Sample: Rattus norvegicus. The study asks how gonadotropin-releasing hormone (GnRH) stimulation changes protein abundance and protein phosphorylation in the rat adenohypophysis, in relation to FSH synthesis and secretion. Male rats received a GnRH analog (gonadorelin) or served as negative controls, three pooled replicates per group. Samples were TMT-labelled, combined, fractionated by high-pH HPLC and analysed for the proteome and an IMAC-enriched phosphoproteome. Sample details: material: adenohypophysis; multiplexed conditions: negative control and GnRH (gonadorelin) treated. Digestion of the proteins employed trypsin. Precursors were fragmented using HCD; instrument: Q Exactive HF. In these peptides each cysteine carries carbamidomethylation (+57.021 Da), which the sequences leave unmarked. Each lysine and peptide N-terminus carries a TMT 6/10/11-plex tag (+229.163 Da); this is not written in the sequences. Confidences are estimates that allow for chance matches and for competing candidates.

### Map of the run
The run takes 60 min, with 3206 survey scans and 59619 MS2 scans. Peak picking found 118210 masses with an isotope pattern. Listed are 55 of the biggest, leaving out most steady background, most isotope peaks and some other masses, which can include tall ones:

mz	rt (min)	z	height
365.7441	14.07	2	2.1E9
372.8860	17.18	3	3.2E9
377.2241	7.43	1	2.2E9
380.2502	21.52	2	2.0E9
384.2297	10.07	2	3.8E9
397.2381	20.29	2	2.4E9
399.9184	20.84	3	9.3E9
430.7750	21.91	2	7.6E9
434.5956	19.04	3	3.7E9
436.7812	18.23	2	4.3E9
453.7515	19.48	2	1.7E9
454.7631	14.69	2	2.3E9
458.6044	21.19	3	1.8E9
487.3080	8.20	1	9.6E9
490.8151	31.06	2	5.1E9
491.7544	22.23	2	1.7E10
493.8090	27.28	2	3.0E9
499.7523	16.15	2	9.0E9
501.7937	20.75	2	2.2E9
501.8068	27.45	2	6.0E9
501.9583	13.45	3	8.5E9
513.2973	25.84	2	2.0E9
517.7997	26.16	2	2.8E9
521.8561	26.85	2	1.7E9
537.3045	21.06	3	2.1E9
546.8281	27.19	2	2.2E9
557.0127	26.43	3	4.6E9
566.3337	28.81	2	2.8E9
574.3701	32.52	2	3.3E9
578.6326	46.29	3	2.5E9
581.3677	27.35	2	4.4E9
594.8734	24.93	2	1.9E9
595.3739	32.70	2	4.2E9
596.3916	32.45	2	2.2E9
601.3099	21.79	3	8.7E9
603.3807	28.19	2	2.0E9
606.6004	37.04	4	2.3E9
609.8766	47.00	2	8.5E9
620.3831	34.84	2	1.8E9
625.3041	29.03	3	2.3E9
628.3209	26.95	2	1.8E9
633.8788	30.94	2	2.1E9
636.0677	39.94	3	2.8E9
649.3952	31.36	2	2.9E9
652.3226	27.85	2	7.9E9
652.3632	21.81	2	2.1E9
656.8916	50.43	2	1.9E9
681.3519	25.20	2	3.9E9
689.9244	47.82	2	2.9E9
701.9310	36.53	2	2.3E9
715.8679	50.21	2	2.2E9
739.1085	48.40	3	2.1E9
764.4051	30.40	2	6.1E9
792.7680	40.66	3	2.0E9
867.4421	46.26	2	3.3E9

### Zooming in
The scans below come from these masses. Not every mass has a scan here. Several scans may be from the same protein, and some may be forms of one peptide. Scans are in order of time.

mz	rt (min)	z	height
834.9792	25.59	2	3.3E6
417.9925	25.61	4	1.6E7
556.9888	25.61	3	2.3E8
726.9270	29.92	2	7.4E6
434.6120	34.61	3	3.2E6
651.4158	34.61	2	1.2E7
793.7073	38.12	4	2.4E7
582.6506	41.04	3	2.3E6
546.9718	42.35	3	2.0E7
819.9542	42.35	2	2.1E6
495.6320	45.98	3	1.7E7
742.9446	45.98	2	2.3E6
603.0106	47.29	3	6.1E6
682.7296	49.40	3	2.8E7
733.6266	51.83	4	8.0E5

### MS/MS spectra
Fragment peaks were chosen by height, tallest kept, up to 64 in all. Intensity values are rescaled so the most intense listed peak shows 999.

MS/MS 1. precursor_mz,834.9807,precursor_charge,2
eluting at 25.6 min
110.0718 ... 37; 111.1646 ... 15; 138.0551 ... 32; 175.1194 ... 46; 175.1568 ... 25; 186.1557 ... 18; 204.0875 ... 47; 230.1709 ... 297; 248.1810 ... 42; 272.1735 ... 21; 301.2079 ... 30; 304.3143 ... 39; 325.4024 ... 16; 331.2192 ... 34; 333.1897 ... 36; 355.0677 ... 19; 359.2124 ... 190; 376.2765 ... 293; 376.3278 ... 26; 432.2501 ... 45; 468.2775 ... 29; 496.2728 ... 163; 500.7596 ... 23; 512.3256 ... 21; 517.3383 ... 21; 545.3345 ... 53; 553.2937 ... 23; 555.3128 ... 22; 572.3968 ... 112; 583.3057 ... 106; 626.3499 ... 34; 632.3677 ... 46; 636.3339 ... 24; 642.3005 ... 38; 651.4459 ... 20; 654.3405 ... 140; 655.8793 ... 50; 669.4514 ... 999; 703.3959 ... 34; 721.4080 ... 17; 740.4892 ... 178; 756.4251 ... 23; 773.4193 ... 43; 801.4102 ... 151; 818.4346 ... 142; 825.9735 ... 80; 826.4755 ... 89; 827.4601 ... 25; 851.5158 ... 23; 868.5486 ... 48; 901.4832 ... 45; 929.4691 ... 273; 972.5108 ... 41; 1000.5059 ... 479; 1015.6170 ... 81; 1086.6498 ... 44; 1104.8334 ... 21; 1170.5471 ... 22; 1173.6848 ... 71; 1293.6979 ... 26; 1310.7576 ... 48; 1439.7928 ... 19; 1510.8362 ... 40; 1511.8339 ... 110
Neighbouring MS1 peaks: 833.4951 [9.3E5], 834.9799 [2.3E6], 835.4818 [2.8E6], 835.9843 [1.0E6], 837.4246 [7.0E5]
Candidate: EHSAFQAPPVK
How sure: near certain
Source protein: Translocating chain-associated membrane protein 1 (Tram1, Q5XI41)
Identified fragments: 110.0718 = immonium H; 230.1709 = whole tag; 331.2192 = a1; 359.2124 = b1; 376.2765 = y1; 468.2775 = a2; 496.2728 = b2; 500.7596 = b7^2; 555.3128 = a3; 572.3968 = y3; 583.3057 = b3; 626.3499 = a4; 636.3339 = b4-18; 654.3405 = b4; 655.8793 = y10^2; 669.4514 = y4; 740.4892 = y5; 773.4193 = a5; 801.4102 = b5; 825.9735 = p-18^2; 826.4755 = p-18^2+i; 851.5158 = y6-17; 868.5486 = y6; 929.4691 = b6; 972.5108 = a7; 1000.5059 = b7; 1015.6170 = y7; 1086.6498 = y8; 1173.6848 = y9

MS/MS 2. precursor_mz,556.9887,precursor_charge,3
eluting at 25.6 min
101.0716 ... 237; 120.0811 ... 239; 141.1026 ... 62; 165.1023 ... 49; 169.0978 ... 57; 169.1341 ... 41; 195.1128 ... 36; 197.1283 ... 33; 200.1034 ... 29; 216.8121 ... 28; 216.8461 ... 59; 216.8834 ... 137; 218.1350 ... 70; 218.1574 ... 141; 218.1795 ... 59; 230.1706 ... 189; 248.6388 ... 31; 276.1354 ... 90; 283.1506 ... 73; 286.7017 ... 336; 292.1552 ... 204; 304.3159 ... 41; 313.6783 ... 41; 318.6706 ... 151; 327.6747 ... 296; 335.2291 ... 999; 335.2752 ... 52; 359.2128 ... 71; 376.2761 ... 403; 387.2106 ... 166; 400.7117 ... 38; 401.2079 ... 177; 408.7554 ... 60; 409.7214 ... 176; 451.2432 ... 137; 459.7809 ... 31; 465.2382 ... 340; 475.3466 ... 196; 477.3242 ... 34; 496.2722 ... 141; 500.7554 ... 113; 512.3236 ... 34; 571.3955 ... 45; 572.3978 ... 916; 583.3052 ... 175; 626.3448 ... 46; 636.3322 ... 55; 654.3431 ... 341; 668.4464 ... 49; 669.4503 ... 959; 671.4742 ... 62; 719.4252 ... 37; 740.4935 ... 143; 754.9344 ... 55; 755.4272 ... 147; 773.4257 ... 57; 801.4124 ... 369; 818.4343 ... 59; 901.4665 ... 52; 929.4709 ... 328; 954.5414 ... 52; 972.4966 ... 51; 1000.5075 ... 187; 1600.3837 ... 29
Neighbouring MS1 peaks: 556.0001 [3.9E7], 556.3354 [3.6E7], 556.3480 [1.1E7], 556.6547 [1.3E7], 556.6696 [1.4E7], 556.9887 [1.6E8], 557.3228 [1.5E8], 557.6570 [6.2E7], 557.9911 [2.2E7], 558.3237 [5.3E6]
Same neutral mass as scan 1, in a different charge state and at about the same time. Shared peaks include that scan's b5, b6, b7, b7^2, y1, y3, y4 and y5.
Candidate: EHSAFQAPPVK
How sure: near certain
Source protein: Translocating chain-associated membrane protein 1 (Tram1, Q5XI41)
Identified fragments: 101.0716 = immonium Q; 120.0811 = immonium F; 141.1026 = internal AP-28; 169.0978 = internal AP; 169.1341 = internal PV-28; 195.1128 = internal PP; 197.1283 = internal PV; 200.1034 = internal QA; 230.1706 = whole tag; 248.6388 = b2^2; 276.1354 = internal FQ; 283.1506 = b3-18^2; 286.7017 = y3^2; 292.1552 = b3^2; 318.6706 = b4-18^2; 327.6747 = b4^2; 335.2291 = y4^2; 359.2128 = b1; 376.2761 = y1; 401.2079 = b5^2; 465.2382 = b6^2; 475.3466 = y2; 496.2722 = b2; 500.7554 = b7^2; 572.3978 = y3; 583.3052 = b3; 626.3448 = a4; 636.3322 = b4-18; 654.3431 = b4; 669.4503 = y4; 740.4935 = y5; 801.4124 = b5; 929.4709 = b6; 1000.5075 = b7

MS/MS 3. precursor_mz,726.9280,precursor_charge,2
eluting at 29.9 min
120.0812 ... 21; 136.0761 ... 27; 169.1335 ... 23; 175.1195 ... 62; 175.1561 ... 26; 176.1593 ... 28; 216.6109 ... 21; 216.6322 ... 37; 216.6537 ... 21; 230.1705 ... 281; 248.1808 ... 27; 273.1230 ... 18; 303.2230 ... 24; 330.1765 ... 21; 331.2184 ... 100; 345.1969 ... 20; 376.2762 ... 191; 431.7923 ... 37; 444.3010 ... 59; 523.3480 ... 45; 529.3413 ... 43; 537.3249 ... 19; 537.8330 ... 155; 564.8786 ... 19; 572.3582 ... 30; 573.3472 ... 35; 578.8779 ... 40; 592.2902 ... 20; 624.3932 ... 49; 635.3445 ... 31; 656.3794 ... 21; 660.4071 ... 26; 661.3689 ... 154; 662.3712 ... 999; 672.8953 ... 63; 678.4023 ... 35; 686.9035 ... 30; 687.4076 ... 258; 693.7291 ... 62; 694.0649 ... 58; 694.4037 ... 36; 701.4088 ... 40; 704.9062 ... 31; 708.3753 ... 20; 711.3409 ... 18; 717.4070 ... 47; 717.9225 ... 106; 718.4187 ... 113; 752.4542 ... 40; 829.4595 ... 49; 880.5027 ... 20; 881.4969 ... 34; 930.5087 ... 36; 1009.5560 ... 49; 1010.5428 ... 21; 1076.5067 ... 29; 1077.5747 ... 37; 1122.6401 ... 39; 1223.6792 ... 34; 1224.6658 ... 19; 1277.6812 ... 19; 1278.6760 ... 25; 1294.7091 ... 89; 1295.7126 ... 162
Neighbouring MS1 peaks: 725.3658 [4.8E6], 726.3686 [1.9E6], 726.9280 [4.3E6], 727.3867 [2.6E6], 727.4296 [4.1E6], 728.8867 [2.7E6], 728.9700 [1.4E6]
Candidate: TLQQ(deam)QTFK
How sure: likely
Next best: TLQ(deam)QQTFK (long shot)
Source protein: UV excision repair protein RAD23 homolog B (Rad23b, Q4KMA2)
Identified fragments, assuming the first: 120.0812 = immonium F; 230.1705 = whole tag; 303.2230 = a1; 331.2184 = b1; 376.2762 = y1; 444.3010 = b2; 523.3480 = y2; 572.3582 = b3; 624.3932 = y3; 701.4088 = b4; 717.9225 = p-18^2; 718.4187 = p-17^2; 752.4542 = y4; 829.4595 = b5; 881.4969 = y5; 930.5087 = b6; 1009.5560 = y6; 1077.5747 = b7; 1122.6401 = y7

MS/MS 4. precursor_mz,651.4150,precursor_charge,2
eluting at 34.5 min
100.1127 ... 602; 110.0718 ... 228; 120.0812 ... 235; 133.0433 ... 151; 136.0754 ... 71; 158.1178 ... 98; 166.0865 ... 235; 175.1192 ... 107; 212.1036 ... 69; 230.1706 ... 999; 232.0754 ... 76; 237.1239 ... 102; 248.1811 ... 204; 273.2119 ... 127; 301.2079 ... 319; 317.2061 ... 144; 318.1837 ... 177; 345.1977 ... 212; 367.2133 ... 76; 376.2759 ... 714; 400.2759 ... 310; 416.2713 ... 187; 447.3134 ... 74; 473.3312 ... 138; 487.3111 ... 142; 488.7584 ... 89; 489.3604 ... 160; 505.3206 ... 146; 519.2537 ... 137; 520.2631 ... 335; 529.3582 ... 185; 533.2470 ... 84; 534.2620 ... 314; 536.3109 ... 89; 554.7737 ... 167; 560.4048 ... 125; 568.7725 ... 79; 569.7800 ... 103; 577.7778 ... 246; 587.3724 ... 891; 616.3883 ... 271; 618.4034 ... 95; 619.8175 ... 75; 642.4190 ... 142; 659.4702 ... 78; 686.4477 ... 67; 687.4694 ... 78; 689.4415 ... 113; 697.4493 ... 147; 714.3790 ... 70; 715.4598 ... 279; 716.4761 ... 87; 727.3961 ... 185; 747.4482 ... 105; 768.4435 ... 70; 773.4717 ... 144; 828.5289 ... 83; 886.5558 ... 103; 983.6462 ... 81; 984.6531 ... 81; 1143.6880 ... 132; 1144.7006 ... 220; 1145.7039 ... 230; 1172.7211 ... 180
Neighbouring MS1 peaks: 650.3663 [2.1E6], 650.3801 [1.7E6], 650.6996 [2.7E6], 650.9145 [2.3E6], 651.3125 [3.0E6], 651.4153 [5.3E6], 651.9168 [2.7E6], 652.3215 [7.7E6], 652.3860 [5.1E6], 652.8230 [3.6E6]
Candidate: SVLSVPNK
How sure: near certain
Source protein: Lysine-specific demethylase PHF2 (Phf2, A0A8I5ZVJ1)
Identified fragments: 230.1706 = whole tag; 317.2061 = b1; 376.2759 = y1; 416.2713 = b2; 529.3582 = b3; 587.3724 = y3; 616.3883 = b4; 642.4190 = p-18^2; 686.4477 = y4; 697.4493 = b5-18; 715.4598 = b5; 773.4717 = y5; 886.5558 = y6

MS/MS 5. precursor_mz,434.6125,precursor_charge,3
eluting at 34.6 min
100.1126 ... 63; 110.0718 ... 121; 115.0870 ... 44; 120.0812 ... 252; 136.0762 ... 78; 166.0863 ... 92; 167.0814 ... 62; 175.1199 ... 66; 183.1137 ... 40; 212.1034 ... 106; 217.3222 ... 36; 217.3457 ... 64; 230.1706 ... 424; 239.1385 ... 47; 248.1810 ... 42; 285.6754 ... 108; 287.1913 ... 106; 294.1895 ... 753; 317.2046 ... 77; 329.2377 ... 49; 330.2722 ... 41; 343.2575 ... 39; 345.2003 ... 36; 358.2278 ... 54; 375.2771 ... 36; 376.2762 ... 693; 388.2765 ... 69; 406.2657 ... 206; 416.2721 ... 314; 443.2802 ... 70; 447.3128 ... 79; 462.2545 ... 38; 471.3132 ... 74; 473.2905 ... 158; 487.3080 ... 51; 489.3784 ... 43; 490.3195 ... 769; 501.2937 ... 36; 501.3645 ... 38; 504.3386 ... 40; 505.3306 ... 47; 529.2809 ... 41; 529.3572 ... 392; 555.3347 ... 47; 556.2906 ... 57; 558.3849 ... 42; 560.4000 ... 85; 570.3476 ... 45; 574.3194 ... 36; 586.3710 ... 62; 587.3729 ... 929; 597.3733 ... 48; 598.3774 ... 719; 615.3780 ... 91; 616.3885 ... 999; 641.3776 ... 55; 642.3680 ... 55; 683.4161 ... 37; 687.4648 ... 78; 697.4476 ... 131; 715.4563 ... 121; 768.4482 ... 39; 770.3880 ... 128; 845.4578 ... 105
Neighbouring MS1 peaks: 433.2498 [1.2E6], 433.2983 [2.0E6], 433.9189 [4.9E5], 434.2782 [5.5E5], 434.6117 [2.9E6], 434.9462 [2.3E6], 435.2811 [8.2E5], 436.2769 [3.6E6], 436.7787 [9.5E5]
Same neutral mass as scan 4, in a different charge state and at about the same time. Recurring here: that scan's b1, b2, b3, b4, b5, y1 and y3.
Candidate: SVLSVPNK
How sure: near certain
Source protein: Lysine-specific demethylase PHF2 (Phf2, A0A8I5ZVJ1)
Identified fragments: 212.1034 = internal PN; 230.1706 = whole tag; 285.6754 = y3-17^2; 294.1895 = y3^2; 317.2046 = b1; 376.2762 = y1; 388.2765 = a2; 416.2721 = b2; 473.2905 = y2-17; 490.3195 = y2; 501.3645 = a3; 529.3572 = b3; 570.3476 = y3-17; 587.3729 = y3; 598.3774 = b4-18; 616.3885 = b4; 687.4648 = a5; 697.4476 = b5-18; 715.4563 = b5

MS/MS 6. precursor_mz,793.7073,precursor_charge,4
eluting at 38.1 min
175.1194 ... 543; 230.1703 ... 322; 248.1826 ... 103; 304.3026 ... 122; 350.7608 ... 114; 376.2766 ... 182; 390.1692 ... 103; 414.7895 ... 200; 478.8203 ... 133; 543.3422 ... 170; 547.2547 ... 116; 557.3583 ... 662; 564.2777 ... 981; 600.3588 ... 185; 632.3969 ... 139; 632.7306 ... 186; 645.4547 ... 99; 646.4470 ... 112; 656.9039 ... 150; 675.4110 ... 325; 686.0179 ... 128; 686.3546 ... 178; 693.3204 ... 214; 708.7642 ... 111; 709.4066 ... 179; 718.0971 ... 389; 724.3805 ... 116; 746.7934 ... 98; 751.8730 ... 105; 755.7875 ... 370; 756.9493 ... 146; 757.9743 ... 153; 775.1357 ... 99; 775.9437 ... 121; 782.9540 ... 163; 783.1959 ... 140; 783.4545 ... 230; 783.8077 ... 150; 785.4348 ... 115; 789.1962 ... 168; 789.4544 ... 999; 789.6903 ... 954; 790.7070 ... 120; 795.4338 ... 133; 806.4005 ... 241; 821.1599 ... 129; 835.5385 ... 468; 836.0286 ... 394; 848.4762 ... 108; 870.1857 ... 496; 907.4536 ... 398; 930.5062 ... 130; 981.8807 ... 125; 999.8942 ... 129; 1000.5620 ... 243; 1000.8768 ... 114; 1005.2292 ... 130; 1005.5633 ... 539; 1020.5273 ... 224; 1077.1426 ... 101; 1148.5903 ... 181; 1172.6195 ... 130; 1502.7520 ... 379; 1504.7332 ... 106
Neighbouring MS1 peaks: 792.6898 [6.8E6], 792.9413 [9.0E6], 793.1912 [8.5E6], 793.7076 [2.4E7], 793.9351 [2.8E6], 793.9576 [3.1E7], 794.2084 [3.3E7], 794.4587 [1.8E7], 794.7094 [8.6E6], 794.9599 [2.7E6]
Candidate: KLQQENLKPQEQLTLEPYER
How sure: near certain
Source protein: RCG32973 (Fbll1, A6HDI9)
Identified fragments: 175.1194 = y1; 230.1703 = whole tag; 350.7608 = b2^2; 390.1692 = internal EPY; 414.7895 = b3^2; 478.8203 = b4^2; 543.3422 = b5^2; 547.2547 = y4-17; 557.3583 = b8^3; 564.2777 = y4; 600.3588 = b6^2; 632.3969 = b10^3; 632.7306 = b10^3+i; 656.9039 = b7^2; 675.4110 = b11^3; 693.3204 = y5; 718.0971 = b12^3; 751.8730 = y12^2; 755.7875 = b13^3; 789.1962 = p-18^4; 789.4544 = p-17^4; 806.4005 = y6; 835.5385 = b8^2; 870.1857 = b16^3; 907.4536 = y7; 930.5062 = y13^2; 999.8942 = b19^3; 1020.5273 = y8; 1148.5903 = y9; 1172.6195 = y17^2; 1502.7520 = y12

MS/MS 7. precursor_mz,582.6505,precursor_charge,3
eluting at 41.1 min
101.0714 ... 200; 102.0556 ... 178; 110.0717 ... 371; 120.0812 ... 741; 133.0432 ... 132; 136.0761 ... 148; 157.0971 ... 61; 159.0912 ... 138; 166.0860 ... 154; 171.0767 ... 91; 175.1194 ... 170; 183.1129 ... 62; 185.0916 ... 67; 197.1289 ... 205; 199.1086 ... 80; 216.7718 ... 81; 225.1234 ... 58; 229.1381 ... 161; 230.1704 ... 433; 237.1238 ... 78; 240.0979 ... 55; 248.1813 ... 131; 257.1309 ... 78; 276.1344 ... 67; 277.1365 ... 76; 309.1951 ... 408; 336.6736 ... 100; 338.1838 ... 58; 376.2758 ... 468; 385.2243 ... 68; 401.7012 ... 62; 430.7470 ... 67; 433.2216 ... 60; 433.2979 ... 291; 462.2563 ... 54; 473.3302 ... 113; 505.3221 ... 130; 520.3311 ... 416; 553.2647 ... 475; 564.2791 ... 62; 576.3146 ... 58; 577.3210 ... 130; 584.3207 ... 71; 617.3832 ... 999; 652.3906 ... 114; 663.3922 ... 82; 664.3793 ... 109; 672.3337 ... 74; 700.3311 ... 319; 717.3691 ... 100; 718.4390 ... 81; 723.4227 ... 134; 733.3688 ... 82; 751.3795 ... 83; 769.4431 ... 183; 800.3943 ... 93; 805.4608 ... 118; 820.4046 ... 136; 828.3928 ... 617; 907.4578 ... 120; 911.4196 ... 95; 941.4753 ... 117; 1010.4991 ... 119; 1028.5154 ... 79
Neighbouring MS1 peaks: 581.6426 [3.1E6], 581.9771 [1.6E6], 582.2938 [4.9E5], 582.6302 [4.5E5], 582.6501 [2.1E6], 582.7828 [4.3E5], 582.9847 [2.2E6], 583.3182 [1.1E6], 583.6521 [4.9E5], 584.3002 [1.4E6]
Candidate: YCFQISTPSGK
How sure: near certain
Source protein: DCC-interacting protein 13-beta (Appl2, B4F779)
Identified fragments: 101.0714 = immonium Q; 120.0812 = immonium F; 133.0432 = immonium C(cam); 136.0761 = immonium Y; 157.0971 = internal PS-28; 185.0916 = internal PS; 199.1086 = internal TP; 230.1704 = whole tag; 276.1344 = internal FQ; 309.1951 = y4^2; 376.2758 = y1; 433.2979 = y2; 520.3311 = y3; 553.2647 = b2; 617.3832 = y4; 672.3337 = a3; 700.3311 = b3; 800.3943 = a4; 805.4608 = y6; 828.3928 = b4; 941.4753 = b5; 1010.4991 = b6-18; 1028.5154 = b6

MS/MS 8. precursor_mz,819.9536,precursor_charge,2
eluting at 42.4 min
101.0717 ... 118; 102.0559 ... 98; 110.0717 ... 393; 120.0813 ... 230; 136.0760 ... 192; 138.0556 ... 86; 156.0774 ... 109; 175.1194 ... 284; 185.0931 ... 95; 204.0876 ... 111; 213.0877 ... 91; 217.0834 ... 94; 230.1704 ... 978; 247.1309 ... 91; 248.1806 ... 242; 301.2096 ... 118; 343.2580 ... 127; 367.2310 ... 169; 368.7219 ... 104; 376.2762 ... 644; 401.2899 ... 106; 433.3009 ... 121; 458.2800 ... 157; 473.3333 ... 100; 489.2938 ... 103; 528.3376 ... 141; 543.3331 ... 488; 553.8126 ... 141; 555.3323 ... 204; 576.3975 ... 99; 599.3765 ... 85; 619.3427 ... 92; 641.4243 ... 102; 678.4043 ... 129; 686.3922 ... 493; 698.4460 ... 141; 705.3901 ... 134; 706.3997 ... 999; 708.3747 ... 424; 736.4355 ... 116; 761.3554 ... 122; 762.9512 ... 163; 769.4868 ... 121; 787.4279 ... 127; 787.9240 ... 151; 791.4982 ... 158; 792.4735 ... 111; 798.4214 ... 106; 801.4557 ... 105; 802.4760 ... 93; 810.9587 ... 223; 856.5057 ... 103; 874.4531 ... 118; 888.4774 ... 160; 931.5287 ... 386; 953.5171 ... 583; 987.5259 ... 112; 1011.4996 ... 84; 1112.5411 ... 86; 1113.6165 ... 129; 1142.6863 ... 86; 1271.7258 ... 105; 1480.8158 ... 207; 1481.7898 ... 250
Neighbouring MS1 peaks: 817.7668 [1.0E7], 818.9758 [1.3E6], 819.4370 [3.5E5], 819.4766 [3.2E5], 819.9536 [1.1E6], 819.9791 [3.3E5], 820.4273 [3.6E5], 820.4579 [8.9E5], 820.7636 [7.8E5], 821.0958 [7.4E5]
Candidate: IDIDPEETVK with a sodium ion in place of a proton (+21.982 Da) (unlocalised)
How sure: very likely
Source protein: UV excision repair protein RAD23 homolog B (Rad23b, Q4KMA2)
Identified fragments: 102.0559 = immonium E; 230.1704 = whole tag; 343.2580 = b1; 376.2762 = y1; 458.2800 = b2; 576.3975 = y3; 686.3922 = b4; 810.9587 = p-18^2; 953.5171 = y6

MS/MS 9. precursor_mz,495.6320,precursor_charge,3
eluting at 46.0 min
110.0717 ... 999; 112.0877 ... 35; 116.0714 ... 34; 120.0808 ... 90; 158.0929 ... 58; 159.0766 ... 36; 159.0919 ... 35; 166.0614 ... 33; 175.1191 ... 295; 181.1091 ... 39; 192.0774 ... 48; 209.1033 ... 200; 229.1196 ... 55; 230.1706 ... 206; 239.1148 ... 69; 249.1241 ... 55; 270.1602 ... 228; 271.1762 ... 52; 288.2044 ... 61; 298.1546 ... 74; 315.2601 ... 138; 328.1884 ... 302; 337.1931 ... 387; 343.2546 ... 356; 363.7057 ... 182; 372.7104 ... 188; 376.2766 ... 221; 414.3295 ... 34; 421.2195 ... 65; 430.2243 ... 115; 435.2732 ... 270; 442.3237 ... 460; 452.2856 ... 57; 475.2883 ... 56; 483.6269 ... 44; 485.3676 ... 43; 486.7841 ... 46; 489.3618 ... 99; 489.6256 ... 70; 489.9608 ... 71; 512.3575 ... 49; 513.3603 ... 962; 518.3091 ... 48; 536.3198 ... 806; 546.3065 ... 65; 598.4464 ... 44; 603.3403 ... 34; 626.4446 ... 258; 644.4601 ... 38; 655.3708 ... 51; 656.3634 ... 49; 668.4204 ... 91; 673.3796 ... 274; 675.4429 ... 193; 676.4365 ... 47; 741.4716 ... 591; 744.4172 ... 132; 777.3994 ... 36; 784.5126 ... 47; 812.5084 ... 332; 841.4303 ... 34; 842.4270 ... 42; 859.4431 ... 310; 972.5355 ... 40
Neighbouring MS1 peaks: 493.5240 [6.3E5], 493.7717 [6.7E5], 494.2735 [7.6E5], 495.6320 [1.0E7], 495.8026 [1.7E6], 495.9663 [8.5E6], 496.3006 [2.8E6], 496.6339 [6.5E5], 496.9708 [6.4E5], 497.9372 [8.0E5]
Candidate: IVALN(deam)AHTFLR
How sure: near certain
Source protein: RCG32973 (Fbll1, A6HDI9)
Identified fragments: 110.0717 = immonium H; 112.0877 = immonium R-17; 120.0808 = immonium F; 158.0929 = y1-17; 175.1191 = y1; 181.1091 = internal AH-28; 209.1033 = internal AH; 229.1196 = internal LN(deam); 230.1706 = whole tag; 239.1148 = internal HT; 249.1241 = internal TF; 271.1762 = y2-17; 288.2044 = y2; 315.2601 = a1; 328.1884 = y5-18^2; 337.1931 = y5^2; 343.2546 = b1; 363.7057 = y6-18^2; 372.7104 = y6^2; 414.3295 = a2; 421.2195 = y7-18^2; 430.2243 = y7^2; 435.2732 = y3; 442.3237 = b2; 475.2883 = b7^2; 485.3676 = a3; 489.6256 = p-18^3; 489.9608 = p-17^3; 513.3603 = b3; 518.3091 = y4-18; 536.3198 = y4; 598.4464 = a4; 626.4446 = b4; 655.3708 = y5-18; 673.3796 = y5; 741.4716 = b5; 744.4172 = y6; 784.5126 = a6; 812.5084 = b6; 841.4303 = y7-18; 859.4431 = y7; 972.5355 = y8

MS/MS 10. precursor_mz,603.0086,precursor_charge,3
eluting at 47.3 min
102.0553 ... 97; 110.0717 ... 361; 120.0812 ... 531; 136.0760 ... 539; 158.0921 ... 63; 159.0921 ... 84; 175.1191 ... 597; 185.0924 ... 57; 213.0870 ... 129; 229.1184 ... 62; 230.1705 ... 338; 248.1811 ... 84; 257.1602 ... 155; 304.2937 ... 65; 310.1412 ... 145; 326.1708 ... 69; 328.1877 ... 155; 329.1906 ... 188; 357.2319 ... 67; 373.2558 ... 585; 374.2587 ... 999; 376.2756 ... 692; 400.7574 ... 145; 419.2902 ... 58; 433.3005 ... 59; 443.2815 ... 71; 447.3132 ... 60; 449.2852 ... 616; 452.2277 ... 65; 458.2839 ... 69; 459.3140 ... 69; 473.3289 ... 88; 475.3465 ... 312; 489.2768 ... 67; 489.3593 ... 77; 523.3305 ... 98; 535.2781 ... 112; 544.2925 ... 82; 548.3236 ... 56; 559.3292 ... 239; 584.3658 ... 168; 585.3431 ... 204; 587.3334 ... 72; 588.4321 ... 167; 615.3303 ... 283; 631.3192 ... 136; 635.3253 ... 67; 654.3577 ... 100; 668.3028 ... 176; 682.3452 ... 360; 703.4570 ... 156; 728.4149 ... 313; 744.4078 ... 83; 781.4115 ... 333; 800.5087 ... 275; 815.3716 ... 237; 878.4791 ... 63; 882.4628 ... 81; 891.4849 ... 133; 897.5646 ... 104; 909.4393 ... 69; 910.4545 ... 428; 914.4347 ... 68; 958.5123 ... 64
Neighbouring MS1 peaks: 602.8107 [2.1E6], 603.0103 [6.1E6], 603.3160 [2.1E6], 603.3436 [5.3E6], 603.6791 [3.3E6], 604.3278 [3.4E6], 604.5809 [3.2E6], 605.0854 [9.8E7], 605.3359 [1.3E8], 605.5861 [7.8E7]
Candidate: MSSFVEPPDIVK
How sure: near certain
Source protein: Lysine-specific demethylase PHF2 (Phf2, A0A8I5ZVJ1)
Identified fragments: 102.0553 = immonium E; 120.0812 = immonium F; 230.1705 = whole tag; 310.1412 = internal PPD; 326.1708 = internal VEP; 328.1877 = internal DIV; 376.2756 = y1; 400.7574 = y5^2; 449.2852 = y6^2; 475.3465 = y2; 535.2781 = b3; 588.4321 = y3; 682.3452 = b4; 703.4570 = y4; 781.4115 = b5; 800.5087 = y5; 882.4628 = a6; 897.5646 = y6; 910.4545 = b6

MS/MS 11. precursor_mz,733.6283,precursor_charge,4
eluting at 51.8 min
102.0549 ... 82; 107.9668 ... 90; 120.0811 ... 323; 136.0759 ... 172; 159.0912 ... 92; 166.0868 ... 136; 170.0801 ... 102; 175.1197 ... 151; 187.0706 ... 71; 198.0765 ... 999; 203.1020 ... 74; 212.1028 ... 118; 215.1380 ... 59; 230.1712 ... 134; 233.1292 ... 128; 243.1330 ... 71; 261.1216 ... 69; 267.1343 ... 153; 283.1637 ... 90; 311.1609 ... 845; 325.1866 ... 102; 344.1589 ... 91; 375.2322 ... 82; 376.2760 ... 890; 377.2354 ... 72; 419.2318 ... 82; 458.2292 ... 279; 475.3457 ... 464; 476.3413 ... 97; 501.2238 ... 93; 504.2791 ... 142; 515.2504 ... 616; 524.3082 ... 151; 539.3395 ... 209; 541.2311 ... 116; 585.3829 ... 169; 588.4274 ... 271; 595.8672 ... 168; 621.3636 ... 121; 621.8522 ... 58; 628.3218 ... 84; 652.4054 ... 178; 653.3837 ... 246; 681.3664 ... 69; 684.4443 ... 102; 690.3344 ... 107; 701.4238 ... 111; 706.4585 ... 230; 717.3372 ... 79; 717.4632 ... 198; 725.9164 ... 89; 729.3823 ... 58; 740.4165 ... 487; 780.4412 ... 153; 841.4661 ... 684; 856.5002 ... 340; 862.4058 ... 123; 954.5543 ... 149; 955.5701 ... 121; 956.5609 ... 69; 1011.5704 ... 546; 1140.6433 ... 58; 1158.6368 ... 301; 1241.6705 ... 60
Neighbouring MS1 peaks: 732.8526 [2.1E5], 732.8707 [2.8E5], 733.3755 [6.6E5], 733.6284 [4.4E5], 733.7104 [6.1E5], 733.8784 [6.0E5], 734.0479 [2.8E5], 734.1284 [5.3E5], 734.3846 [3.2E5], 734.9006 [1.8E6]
Candidate: none found

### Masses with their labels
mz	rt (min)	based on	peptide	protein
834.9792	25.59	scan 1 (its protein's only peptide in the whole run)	EHSAFQAPPVK	Tram1 (rests on one peptide)
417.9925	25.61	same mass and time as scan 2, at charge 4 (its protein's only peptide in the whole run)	EHSAFQAPPVK	Tram1 (rests on one peptide)
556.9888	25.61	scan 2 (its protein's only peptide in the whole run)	EHSAFQAPPVK	Tram1 (rests on one peptide)
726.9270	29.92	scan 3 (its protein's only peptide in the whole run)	TLQQ(deam)QTFK (site uncertain)	Rad23b (rests on one peptide)
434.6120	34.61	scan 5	SVLSVPNK	Phf2
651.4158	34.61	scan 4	SVLSVPNK	Phf2
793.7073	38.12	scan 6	KLQQENLKPQEQLTLEPYER	Fbll1
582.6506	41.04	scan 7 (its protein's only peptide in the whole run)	YCFQISTPSGK	Appl2 (rests on one peptide)
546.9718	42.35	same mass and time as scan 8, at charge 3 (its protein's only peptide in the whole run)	IDIDPEETVK and a sodium ion in place of a proton (+21.982 Da), position not fixed by the fragments	Rad23b (rests on one peptide)
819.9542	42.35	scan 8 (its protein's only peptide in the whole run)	IDIDPEETVK, carrying a sodium ion in place of a proton (+21.982 Da) at an undetermined site	Rad23b (rests on one peptide)
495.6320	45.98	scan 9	IVALN(deam)AHTFLR	Fbll1
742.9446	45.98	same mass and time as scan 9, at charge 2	IVALN(deam)AHTFLR	Fbll1
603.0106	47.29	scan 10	MSSFVEPPDIVK	Phf2
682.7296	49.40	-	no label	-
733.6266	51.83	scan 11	no label	-

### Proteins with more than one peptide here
- Scans 3 and 8: 2 peptides of UV excision repair protein RAD23 homolog B (Rad23b, Q4KMA2). These scans cover residues 7-24 of its 415 residues.
- Scans 4, 5 and 10: 2 peptides of Lysine-specific demethylase PHF2 (Phf2, A0A8I5ZVJ1). These scans cover residues 430-441 and 795-802 of its 1324 residues.
- Scans 6 and 9: 2 peptides of RCG32973 (Fbll1, A6HDI9). These scans cover residues 247-257 and 287-306 of its 324 residues.